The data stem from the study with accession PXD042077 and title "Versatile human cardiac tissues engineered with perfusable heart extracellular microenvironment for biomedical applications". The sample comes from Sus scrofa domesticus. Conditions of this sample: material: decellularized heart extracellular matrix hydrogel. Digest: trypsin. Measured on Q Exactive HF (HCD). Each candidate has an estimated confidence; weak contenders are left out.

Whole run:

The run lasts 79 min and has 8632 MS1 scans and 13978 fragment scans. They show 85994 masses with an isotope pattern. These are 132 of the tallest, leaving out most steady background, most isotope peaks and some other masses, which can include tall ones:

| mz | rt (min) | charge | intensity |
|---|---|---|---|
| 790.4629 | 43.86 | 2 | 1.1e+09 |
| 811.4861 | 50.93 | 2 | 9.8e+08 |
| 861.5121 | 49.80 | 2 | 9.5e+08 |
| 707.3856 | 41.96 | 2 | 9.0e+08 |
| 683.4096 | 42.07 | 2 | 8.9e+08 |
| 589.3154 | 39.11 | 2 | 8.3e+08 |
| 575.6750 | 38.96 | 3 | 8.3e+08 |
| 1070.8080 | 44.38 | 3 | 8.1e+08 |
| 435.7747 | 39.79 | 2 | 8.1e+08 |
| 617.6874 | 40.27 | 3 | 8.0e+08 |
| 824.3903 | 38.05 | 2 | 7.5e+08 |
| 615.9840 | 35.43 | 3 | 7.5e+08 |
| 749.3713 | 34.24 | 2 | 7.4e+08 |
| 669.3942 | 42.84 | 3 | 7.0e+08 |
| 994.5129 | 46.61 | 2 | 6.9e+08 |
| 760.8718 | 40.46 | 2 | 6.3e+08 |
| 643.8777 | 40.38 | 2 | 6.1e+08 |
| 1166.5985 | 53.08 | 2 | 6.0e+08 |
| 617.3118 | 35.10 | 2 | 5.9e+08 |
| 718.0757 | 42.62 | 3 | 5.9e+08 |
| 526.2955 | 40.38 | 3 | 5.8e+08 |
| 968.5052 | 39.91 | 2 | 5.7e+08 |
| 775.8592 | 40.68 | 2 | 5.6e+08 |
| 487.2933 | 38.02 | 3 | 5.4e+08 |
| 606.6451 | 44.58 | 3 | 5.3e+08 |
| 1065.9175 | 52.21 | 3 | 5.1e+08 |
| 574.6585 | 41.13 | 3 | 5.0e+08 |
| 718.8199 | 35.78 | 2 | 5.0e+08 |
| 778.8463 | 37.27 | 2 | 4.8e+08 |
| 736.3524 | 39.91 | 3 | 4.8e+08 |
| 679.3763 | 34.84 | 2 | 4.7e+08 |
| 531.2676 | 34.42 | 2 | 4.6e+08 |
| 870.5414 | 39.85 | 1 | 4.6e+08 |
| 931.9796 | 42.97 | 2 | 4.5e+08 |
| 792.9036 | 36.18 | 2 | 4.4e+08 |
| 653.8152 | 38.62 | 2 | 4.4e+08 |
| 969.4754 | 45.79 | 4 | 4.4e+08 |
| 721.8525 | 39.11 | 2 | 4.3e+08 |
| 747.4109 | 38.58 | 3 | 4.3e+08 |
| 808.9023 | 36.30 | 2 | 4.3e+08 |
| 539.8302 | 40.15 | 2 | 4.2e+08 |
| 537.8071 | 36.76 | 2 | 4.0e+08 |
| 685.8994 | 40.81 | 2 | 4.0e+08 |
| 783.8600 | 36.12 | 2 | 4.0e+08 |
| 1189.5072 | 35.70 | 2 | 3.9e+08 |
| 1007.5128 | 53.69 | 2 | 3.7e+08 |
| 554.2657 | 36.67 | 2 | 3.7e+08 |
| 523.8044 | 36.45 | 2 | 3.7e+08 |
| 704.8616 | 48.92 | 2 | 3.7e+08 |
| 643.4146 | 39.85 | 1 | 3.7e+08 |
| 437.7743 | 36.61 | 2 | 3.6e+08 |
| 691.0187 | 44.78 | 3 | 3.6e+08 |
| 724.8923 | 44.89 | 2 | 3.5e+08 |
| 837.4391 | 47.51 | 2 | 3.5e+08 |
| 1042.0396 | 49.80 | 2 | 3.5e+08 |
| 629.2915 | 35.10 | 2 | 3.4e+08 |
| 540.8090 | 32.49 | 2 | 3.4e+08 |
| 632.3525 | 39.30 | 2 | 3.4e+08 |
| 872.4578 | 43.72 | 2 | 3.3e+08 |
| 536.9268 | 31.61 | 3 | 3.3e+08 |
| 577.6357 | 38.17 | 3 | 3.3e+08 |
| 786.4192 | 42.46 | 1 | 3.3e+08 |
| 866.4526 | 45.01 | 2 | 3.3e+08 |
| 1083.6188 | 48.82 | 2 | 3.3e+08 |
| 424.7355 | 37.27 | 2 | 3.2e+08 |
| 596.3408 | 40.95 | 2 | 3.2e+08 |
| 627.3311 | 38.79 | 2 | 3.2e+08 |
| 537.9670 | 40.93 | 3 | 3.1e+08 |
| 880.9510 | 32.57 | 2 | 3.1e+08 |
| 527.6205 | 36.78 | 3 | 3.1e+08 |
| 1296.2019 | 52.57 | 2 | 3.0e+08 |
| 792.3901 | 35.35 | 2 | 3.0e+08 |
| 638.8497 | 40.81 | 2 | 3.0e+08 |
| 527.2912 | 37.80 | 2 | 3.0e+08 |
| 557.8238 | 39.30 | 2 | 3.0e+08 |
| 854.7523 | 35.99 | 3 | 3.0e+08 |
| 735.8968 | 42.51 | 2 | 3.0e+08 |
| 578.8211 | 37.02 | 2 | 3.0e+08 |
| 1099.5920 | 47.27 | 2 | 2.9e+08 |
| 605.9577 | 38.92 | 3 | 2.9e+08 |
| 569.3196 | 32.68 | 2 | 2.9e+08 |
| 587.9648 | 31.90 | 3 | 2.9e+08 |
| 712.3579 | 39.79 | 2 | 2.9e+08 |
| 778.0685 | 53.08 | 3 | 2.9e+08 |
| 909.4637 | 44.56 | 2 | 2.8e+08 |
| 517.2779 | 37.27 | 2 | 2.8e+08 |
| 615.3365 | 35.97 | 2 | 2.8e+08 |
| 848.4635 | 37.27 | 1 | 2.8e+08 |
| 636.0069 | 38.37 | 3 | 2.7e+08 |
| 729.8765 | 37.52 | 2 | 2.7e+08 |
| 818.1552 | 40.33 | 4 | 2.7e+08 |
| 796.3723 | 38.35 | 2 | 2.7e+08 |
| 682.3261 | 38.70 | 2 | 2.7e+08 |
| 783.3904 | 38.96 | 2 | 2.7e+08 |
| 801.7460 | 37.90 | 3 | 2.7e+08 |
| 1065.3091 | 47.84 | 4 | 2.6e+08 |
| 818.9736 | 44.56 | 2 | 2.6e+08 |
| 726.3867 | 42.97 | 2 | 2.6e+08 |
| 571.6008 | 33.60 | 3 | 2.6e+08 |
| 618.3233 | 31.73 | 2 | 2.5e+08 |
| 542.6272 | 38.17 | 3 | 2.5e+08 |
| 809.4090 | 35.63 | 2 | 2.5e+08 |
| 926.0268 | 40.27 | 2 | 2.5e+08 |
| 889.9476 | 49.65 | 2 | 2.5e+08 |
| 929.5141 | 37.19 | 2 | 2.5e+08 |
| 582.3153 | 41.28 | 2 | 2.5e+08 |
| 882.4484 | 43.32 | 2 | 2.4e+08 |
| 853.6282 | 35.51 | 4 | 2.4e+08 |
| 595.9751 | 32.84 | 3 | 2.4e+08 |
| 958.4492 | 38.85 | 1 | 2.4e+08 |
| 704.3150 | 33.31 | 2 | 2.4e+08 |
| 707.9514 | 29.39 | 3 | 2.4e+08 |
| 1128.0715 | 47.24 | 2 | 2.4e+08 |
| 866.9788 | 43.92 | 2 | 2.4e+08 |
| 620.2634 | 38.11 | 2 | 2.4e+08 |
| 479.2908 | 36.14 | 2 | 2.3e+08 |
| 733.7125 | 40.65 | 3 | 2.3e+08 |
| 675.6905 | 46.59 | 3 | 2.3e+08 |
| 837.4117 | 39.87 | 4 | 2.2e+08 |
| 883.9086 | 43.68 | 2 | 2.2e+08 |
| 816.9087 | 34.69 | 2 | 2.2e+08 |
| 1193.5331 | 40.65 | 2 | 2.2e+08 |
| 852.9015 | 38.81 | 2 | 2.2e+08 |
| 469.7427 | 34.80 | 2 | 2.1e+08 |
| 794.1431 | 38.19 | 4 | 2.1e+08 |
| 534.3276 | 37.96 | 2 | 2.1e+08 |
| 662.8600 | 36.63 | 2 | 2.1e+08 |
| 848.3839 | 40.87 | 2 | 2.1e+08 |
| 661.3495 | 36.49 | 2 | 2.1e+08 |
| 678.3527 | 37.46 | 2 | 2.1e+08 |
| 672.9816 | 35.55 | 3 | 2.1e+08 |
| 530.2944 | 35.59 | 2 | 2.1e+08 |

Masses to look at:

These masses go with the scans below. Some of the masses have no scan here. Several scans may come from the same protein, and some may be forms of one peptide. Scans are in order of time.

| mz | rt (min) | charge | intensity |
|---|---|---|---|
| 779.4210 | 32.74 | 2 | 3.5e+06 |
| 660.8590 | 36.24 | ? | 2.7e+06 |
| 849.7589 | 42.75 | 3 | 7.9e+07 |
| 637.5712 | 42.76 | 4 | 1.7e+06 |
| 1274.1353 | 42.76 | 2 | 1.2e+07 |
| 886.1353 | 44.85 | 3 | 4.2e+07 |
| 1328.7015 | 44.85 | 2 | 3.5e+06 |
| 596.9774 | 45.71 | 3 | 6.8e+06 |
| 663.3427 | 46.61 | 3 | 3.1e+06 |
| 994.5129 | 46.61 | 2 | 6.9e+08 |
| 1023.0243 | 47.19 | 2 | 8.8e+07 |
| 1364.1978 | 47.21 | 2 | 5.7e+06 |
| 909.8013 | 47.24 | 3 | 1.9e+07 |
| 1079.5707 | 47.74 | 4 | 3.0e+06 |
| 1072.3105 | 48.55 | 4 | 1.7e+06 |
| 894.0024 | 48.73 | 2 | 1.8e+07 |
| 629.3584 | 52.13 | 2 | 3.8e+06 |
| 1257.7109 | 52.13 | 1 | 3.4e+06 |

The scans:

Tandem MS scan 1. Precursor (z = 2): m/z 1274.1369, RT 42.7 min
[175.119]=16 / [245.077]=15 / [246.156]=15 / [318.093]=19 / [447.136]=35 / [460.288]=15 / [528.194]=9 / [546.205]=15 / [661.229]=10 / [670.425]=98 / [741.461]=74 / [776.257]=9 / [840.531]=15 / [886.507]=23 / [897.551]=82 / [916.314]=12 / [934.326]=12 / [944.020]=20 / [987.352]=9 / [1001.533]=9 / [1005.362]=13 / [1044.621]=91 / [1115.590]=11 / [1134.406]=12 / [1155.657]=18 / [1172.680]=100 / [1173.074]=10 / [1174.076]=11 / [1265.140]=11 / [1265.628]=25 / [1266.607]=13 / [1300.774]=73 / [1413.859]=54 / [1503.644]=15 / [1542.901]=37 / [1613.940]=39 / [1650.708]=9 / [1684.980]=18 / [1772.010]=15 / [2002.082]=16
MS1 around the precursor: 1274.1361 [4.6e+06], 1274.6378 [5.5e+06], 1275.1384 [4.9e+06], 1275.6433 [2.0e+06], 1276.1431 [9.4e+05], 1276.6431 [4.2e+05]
Explained peaks:
175.12	y1
245.08	int DE
246.16	y2
318.09	b3
447.14	b4
460.29	y4
528.19	b5-H2O
546.21	b5
661.23	b6
670.43	y6
741.46	y7
776.26	b7
840.53	y8
886.51	y17²⁺
897.55	y9
916.31	b9-H2O
934.33	b9
944.02	y18²⁺
987.35	b10-H2O
1001.53	y19²⁺
1005.36	b10
1044.62	y10
1115.59	y21²⁺
1134.41	b11
1155.66	y11-NH3
1172.68	y11
1265.63	p-NH3²⁺
1300.77	y12
1413.86	y13
1503.64	b14
1542.90	y14
1613.94	y15
1650.71	b15
1684.98	y16
1772.01	y17
Interpretation: SDDEVDDSAAELKQFGVAPLTIAR - 99%
Source protein: Collagen alpha-3(VI) chain (COL6A3, A0A8D0XST9)

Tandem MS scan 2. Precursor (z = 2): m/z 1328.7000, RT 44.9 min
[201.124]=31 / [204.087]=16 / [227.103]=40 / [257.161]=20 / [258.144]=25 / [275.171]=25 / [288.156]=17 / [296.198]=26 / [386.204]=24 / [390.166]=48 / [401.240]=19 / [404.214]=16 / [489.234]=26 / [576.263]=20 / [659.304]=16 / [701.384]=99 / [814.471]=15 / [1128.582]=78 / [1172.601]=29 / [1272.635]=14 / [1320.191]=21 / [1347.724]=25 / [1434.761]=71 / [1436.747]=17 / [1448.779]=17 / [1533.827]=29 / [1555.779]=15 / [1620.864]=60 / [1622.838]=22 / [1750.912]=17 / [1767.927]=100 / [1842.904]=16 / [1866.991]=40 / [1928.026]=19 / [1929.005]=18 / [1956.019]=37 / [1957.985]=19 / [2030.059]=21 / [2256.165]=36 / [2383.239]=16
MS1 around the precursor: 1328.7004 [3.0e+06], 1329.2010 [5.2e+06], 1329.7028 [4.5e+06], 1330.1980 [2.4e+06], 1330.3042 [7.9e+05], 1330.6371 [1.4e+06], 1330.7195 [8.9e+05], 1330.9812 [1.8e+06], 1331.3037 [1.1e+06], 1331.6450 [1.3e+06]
Explained peaks:
201.12	b2
227.10	int PE
257.16	y2-H2O
258.14	y2-NH3
275.17	y2
288.16	int SLS
296.20	b3-H2O
386.20	y3-H2O
390.17	int PEY
401.24	b4
404.21	y3
489.23	int PEYV
701.38	y6
814.47	y7
1128.58	y19²⁺
1320.19	p-NH3²⁺
1347.72	y11
1434.76	y12
1533.83	y13
1620.86	y14
1750.91	y15-NH3
1767.93	y15
1866.99	y16
1928.03	a17
1956.02	b17
2030.06	y17
2256.17	y19
Interpretation: ISLSPEYVFSVSTFRELPSLEQK - 99%
Source protein: Collagen alpha-3(VI) chain (COL6A3, A0A8D0XST9)

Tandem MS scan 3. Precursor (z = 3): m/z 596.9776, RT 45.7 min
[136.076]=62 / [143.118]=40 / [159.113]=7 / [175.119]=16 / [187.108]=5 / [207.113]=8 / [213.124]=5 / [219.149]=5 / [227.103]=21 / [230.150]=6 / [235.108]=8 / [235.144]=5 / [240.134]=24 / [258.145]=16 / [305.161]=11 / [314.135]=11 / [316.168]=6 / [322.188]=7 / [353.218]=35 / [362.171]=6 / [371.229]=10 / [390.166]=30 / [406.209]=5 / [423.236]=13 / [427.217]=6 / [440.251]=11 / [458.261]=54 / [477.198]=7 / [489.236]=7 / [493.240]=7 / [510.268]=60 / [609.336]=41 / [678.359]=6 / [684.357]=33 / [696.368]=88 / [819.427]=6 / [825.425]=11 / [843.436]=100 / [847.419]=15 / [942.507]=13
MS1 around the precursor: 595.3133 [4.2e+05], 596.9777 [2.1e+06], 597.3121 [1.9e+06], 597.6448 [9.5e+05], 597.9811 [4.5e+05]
Explained peaks:
136.08	immonium Y
143.12	a1
159.11	int SV-CO
175.12	y1
187.11	int SV
207.11	int FS-CO
227.10	int PE
230.15	a2
235.11	int FS
240.13	b2-H2O
258.15	b2
305.16	y2-NH3
314.14	int SPE
322.19	y2
353.22	b3-H2O
371.23	b3
390.17	int PEY
406.21	y3-NH3
423.24	y3
427.22	int LSPE
440.25	b4-H2O
458.26	b4
477.20	int SPEY
489.24	int PEYV
493.24	y4-NH3
510.27	y4
609.34	y5
678.36	y6-H2O
684.36	b6
696.37	y6
819.43	a7
825.43	y7-H2O
843.44	y7
847.42	b7
942.51	y8
Interpretation: [Carbamidomethyl]-ISLSPEYVFSVSTFR - 75%
Source protein: Collagen alpha-3(VI) chain (COL6A3, A0A8D0XST9), if the peptide is right

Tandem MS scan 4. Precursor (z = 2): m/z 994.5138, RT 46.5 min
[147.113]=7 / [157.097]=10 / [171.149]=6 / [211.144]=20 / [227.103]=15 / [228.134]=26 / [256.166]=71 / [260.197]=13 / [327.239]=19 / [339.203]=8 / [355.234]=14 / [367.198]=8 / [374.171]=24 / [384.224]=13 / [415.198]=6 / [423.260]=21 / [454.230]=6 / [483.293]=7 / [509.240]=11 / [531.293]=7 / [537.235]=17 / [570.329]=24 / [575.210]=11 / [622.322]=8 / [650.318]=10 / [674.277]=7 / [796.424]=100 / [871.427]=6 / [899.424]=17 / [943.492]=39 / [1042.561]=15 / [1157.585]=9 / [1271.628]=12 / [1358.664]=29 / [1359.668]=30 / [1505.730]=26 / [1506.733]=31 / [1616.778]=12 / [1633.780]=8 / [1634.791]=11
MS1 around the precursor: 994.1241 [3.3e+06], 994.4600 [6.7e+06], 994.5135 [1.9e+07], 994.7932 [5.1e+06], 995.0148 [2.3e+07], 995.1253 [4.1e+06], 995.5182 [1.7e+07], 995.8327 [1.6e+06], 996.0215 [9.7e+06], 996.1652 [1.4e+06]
Explained peaks:
147.11	y1
157.10	b2
227.10	int PE
228.13	int VQ
256.17	b3
260.20	y2
327.24	a4
355.23	b4
374.17	int FPE
384.22	int GVVQ
423.26	y3
483.29	b5
537.24	int PEFY
570.33	y4
650.32	int PEFYL
796.42	y6
943.49	y7
1042.56	y8
1157.59	y9
1271.63	y10
1358.66	y11
1359.67	y11 13C
1505.73	y12
1506.73	y12 13C
1633.78	y13
1634.79	y13 13C
Interpretation: VGVVQFSNDVFPEFYLK - 99%
Source protein: Collagen alpha-3(VI) chain (COL6A3, A0A8D0XST9)

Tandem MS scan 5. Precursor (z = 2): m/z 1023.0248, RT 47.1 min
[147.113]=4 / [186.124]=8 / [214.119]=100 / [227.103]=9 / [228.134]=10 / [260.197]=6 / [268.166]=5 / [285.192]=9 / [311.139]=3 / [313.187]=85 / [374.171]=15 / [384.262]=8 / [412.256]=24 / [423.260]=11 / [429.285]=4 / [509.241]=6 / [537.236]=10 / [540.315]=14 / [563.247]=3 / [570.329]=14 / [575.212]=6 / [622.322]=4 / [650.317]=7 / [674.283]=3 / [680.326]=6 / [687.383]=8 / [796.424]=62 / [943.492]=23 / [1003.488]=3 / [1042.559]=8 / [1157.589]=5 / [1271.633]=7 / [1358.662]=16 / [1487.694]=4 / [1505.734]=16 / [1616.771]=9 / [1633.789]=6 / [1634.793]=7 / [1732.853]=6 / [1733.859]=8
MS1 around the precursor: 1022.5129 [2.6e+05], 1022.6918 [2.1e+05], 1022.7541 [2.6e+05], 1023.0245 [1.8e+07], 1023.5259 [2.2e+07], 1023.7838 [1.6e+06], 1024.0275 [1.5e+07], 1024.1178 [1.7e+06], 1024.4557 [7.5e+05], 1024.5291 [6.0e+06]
Relative to scan 4, this peptide measures about 57.02 Da heavier. Shared peaks include scan 4's y6, y7, y8, y9, y10, y11, y12 and y13. Shifted by that mass: scan 4's b2 to 214.12, b3 to 313.19, b4 to 412.26, b5 to 540.32.
Explained peaks:
147.11	y1
186.12	a2
214.12	b2
227.10	int PE
228.13	int VQ
260.20	y2
285.19	a3
311.14	int FY
313.19	b3
374.17	int FPE
384.26	a4
412.26	b4
423.26	y3
537.24	int PEFY
540.32	b5
570.33	y4
650.32	int PEFYL
687.38	b6
796.42	y6
943.49	y7
1003.49	b9
1042.56	y8
1157.59	y9
1271.63	y10
1358.66	y11
1505.73	y12
1616.77	y13-NH3
1633.79	y13
1634.79	y13 13C
1732.85	y14
1733.86	y14 13C
Interpretation: [Carbamidomethyl]-VGVVQFSNDVFPEFYLK - 75%
Source protein: Collagen alpha-3(VI) chain (COL6A3, A0A8D0XST9), if the peptide is right

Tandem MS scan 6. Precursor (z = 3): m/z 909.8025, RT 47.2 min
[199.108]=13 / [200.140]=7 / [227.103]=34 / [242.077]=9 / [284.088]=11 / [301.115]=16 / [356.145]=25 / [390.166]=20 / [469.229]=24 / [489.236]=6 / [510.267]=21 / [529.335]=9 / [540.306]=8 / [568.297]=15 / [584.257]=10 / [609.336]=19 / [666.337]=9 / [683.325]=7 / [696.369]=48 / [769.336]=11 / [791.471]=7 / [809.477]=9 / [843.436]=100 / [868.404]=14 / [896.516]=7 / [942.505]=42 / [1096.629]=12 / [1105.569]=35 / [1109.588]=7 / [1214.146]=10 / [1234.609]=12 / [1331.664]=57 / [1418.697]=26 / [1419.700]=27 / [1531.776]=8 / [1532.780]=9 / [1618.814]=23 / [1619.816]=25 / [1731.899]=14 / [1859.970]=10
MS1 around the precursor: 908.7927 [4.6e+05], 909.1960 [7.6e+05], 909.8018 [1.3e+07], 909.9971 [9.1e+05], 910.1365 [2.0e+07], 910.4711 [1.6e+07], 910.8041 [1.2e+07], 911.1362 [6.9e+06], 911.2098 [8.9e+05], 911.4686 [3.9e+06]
Explained peaks:
199.11	int PE-CO
227.10	int PE
284.09	b3-NH3
301.12	b3
356.15	int PEE
390.17	int PEY
469.23	int PEEL
489.24	int PEYV
510.27	y4
568.30	int PEELV
609.34	y5
666.34	y11²⁺
696.37	y6
769.34	b7
843.44	y7
868.40	b8
942.51	y8
1105.57	y9
1109.59	b10
1214.15	y21²⁺
1234.61	y10
1331.66	y11
1418.70	y12
1419.70	y12 13C
1531.78	y13
1532.78	y13 13C
1618.81	y14
1619.82	y14 13C
1731.90	y15
Interpretation: NADPEELVKISLSPEYVFSVSTFR - 99%
Source protein: Collagen alpha-3(VI) chain (COL6A3, A0A8D0XST9)

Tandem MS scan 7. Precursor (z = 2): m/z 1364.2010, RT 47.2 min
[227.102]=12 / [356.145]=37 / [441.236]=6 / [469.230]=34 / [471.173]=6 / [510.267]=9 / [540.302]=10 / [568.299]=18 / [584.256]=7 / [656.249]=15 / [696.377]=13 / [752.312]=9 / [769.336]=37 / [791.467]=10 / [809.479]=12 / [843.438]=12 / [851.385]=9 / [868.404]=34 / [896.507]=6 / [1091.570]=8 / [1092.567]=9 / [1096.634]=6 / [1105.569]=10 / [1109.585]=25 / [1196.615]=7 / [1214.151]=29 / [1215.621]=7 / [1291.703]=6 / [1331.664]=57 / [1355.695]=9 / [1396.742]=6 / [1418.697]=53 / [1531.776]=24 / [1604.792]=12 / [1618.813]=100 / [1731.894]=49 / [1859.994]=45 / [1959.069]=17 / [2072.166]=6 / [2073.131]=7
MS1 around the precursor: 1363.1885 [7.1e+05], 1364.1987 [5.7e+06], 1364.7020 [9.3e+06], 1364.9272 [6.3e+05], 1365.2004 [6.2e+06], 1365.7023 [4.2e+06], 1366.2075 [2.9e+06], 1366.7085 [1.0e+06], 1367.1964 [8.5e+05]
The same neutral mass as scan 6, at another charge and at about the same time. Recurring here: scan 6's y7, y9, y11, y12, y13, y14, y15 and y21²⁺.
Explained peaks:
227.10	int PE
356.15	int PEE
469.23	int PEEL
471.17	int DPEE
510.27	y4
568.30	int PEELV
656.25	b6
752.31	b7-NH3
769.34	b7
843.44	y7
851.39	b8-NH3
868.40	b8
1091.57	b10-H2O
1092.57	b10-NH3
1105.57	y9
1109.59	b10
1196.62	b11
1214.15	y21²⁺
1291.70	b12-H2O
1331.66	y11
1355.70	p-NH3²⁺
1396.74	b13
1418.70	y12
1531.78	y13
1618.81	y14
1731.89	y15
1859.99	y16
1959.07	y17
Interpretation: NADPEELVKISLSPEYVFSVSTFR - 99%
Source protein: Collagen alpha-3(VI) chain (COL6A3, A0A8D0XST9)

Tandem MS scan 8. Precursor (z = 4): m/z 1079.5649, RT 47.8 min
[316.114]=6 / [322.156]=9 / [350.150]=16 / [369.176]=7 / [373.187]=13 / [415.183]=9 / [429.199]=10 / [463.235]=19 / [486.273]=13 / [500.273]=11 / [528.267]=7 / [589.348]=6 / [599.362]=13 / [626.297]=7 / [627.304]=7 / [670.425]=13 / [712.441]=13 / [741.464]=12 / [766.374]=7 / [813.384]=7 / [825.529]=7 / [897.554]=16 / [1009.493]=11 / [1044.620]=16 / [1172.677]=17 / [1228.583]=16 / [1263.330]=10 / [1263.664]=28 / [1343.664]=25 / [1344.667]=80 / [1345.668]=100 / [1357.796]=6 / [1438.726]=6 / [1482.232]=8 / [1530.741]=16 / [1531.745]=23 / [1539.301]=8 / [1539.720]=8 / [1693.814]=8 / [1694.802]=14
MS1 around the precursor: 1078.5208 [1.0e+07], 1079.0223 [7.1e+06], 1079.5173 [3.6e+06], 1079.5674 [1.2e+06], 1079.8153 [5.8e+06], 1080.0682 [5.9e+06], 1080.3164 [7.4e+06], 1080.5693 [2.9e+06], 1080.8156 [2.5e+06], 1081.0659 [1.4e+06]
Explained peaks:
429.20	b4
500.27	a5
528.27	b5
670.43	y6
741.46	y7
897.55	y9
1044.62	y10
1172.68	y11
1263.33	y35³⁺
1263.66	y35³⁺ 13C
1357.80	y12
1438.73	y27²⁺
1482.23	y28²⁺
Interpretation: IEEGVPQFLILISSGKSDDEVDDSAAELK[Carbamidomethyl]QFGVAPLTIAR - 30%
Source protein: Collagen alpha-3(VI) chain (COL6A3, A0A8D0XST9), if the peptide is right

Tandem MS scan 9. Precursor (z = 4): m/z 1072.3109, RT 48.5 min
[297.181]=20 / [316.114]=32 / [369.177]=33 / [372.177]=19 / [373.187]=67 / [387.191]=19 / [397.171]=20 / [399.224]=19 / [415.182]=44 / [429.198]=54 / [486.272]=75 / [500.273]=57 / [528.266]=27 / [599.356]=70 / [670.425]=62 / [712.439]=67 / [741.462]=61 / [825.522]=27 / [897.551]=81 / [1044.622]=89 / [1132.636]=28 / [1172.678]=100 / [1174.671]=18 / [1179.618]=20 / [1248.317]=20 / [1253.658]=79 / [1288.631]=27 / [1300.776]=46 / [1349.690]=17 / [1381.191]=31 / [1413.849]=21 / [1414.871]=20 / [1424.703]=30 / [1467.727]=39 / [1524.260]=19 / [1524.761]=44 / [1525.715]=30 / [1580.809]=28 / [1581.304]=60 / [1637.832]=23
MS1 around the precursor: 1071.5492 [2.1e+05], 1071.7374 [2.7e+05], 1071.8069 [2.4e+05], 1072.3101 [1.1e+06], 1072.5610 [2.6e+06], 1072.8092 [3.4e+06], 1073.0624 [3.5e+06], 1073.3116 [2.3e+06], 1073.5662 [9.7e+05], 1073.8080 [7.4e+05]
Explained peaks:
316.11	int EEG
372.18	b3
373.19	int PQF
415.18	int EEGV
429.20	b4
486.27	int PQFL
500.27	a5
528.27	b5
599.36	int PQFLI
670.43	y6
712.44	int PQFLIL
741.46	y7
897.55	y9
1044.62	y10
1172.68	y11
1253.66	y35³⁺
1300.78	y12
1413.85	y13
1467.73	y28²⁺
1524.26	y29²⁺
1524.76	y29²⁺ 13C
1580.81	y30²⁺
1581.30	y30²⁺ 13C
Interpretation: IEEGVPQFLILISSGKSDDEVDDS[Formyl]AAELKQFGVAPLTIAR - 10%; else IEEGVPQFLILIS[Formyl]SGKSDDEVDDSAAELKQFGVAPLTIAR - 10%; else IEEGVPQFLILISS[Formyl]GKSDDEVDDSAAELKQFGVAPLTIAR - 10%; else IEEGVPQFLILISSGKS[Formyl]DDEVDDSAAELKQFGVAPLTIAR - 10%
The fragments leave the site open.
Source protein: Collagen alpha-3(VI) chain (COL6A3, A0A8D0XST9), if the peptide is right

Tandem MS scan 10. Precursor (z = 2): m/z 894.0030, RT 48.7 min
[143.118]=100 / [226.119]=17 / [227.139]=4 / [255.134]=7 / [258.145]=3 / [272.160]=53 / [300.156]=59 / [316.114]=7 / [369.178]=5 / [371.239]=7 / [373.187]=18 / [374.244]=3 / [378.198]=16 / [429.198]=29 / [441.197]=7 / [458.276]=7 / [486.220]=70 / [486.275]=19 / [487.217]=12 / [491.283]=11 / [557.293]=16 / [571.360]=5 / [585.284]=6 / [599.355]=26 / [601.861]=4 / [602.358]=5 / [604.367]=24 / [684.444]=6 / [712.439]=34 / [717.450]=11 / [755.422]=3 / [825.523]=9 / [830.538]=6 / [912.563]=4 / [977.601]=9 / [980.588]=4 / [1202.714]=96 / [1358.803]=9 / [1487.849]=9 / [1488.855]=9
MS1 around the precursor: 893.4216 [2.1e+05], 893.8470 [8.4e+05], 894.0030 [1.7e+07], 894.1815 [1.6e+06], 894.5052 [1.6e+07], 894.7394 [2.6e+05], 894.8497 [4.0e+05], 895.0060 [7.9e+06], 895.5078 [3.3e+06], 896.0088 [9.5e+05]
Explained peaks:
143.12	a1
226.12	int PQ
272.16	a2
300.16	b2
316.11	int EEG
373.19	int PQF
374.24	int FLI
378.20	y4
429.20	b3
486.22	b4
486.28	int PQFL
491.28	y5
557.29	a5
585.28	b5
599.36	int PQFLI
601.86	y11²⁺
602.36	y11²⁺ 13C
604.37	y6
712.44	int PQFLIL
717.45	y7
830.54	y8
977.60	y9
1202.71	y11
1358.80	y13
1487.85	y14
1488.86	y14 13C
Interpretation: [Carbamidomethyl]-IEEGVPQFLILISSGK - 75%
Source protein: Collagen alpha-3(VI) chain (COL6A3, A0A8D0XST9), if the peptide is right

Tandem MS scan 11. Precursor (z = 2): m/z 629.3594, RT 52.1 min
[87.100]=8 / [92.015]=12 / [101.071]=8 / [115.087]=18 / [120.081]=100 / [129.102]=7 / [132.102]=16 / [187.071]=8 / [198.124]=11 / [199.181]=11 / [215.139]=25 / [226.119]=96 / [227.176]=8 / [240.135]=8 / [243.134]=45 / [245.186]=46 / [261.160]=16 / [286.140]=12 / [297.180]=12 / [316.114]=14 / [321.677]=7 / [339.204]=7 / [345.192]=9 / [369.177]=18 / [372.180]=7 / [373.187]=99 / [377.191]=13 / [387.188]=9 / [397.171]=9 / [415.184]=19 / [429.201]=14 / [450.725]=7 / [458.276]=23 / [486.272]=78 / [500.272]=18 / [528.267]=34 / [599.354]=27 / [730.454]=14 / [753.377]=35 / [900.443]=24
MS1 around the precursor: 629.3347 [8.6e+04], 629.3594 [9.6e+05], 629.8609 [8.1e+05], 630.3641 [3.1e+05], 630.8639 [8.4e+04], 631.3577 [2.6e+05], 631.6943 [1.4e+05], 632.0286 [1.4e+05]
Explained peaks:
101.07	immonium Q
120.08	immonium F
132.10	y1
215.14	a2
227.18	y2-H2O
243.13	b2
245.19	y2
286.14	int EGV
316.11	int EEG
372.18	b3
373.19	int PQF
415.18	int EEGV
429.20	b4
486.27	int PQFL
500.27	a5
528.27	b5
599.35	int PQFLI
730.45	y6
753.38	b7
900.44	b8
Interpretation: IEEGVPQFLIL - 99%
Source protein: Collagen alpha-3(VI) chain (COL6A3, A0A8D0XST9)

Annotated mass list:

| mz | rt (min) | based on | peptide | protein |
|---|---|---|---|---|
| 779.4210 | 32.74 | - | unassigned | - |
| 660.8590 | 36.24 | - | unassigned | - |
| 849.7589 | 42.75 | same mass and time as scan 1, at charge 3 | SDDEVDDSAAELKQFGVAPLTIAR | COL6A3 |
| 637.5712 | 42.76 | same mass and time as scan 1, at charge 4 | SDDEVDDSAAELKQFGVAPLTIAR | COL6A3 |
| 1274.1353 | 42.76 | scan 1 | SDDEVDDSAAELKQFGVAPLTIAR | COL6A3 |
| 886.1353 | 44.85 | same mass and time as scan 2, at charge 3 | ISLSPEYVFSVSTFRELPSLEQK | COL6A3 |
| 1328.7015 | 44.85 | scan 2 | ISLSPEYVFSVSTFRELPSLEQK | COL6A3 |
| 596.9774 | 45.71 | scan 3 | [Carbamidomethyl]-ISLSPEYVFSVSTFR (uncertain) | COL6A3, if the peptide is right |
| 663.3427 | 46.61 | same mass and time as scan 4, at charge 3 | VGVVQFSNDVFPEFYLK | COL6A3 |
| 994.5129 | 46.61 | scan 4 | VGVVQFSNDVFPEFYLK | COL6A3 |
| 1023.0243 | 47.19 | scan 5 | [Carbamidomethyl]-VGVVQFSNDVFPEFYLK (uncertain) | COL6A3, if the peptide is right |
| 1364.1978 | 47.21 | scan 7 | NADPEELVKISLSPEYVFSVSTFR | COL6A3 |
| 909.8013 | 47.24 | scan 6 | NADPEELVKISLSPEYVFSVSTFR | COL6A3 |
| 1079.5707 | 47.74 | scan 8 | IEEGVPQFLILISSGKSDDEVDDSAAELK[Carbamidomethyl]QFGVAPLTIAR (only a guess) | COL6A3, if the peptide is right |
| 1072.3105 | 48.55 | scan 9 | IEEGVPQFLILISSGKSDDEVDDS[Formyl]AAELKQFGVAPLTIAR (only a guess) | COL6A3, if the peptide is right |
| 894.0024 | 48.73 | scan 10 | [Carbamidomethyl]-IEEGVPQFLILISSGK (uncertain) | COL6A3, if the peptide is right |
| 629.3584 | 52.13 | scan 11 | IEEGVPQFLIL | COL6A3 |
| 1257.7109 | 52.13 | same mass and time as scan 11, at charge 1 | IEEGVPQFLIL | COL6A3 |

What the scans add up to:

- Scans 1, 2, 4, 6, 7 and 11: 5 peptides of Collagen alpha-3(VI) chain (COL6A3, A0A8D0XST9). These scans cover residues 1331-1341, 1347-1402 and 1474-1490 of its 3191 residues. Scans 3, 5, 8, 9 and 10 may belong here too.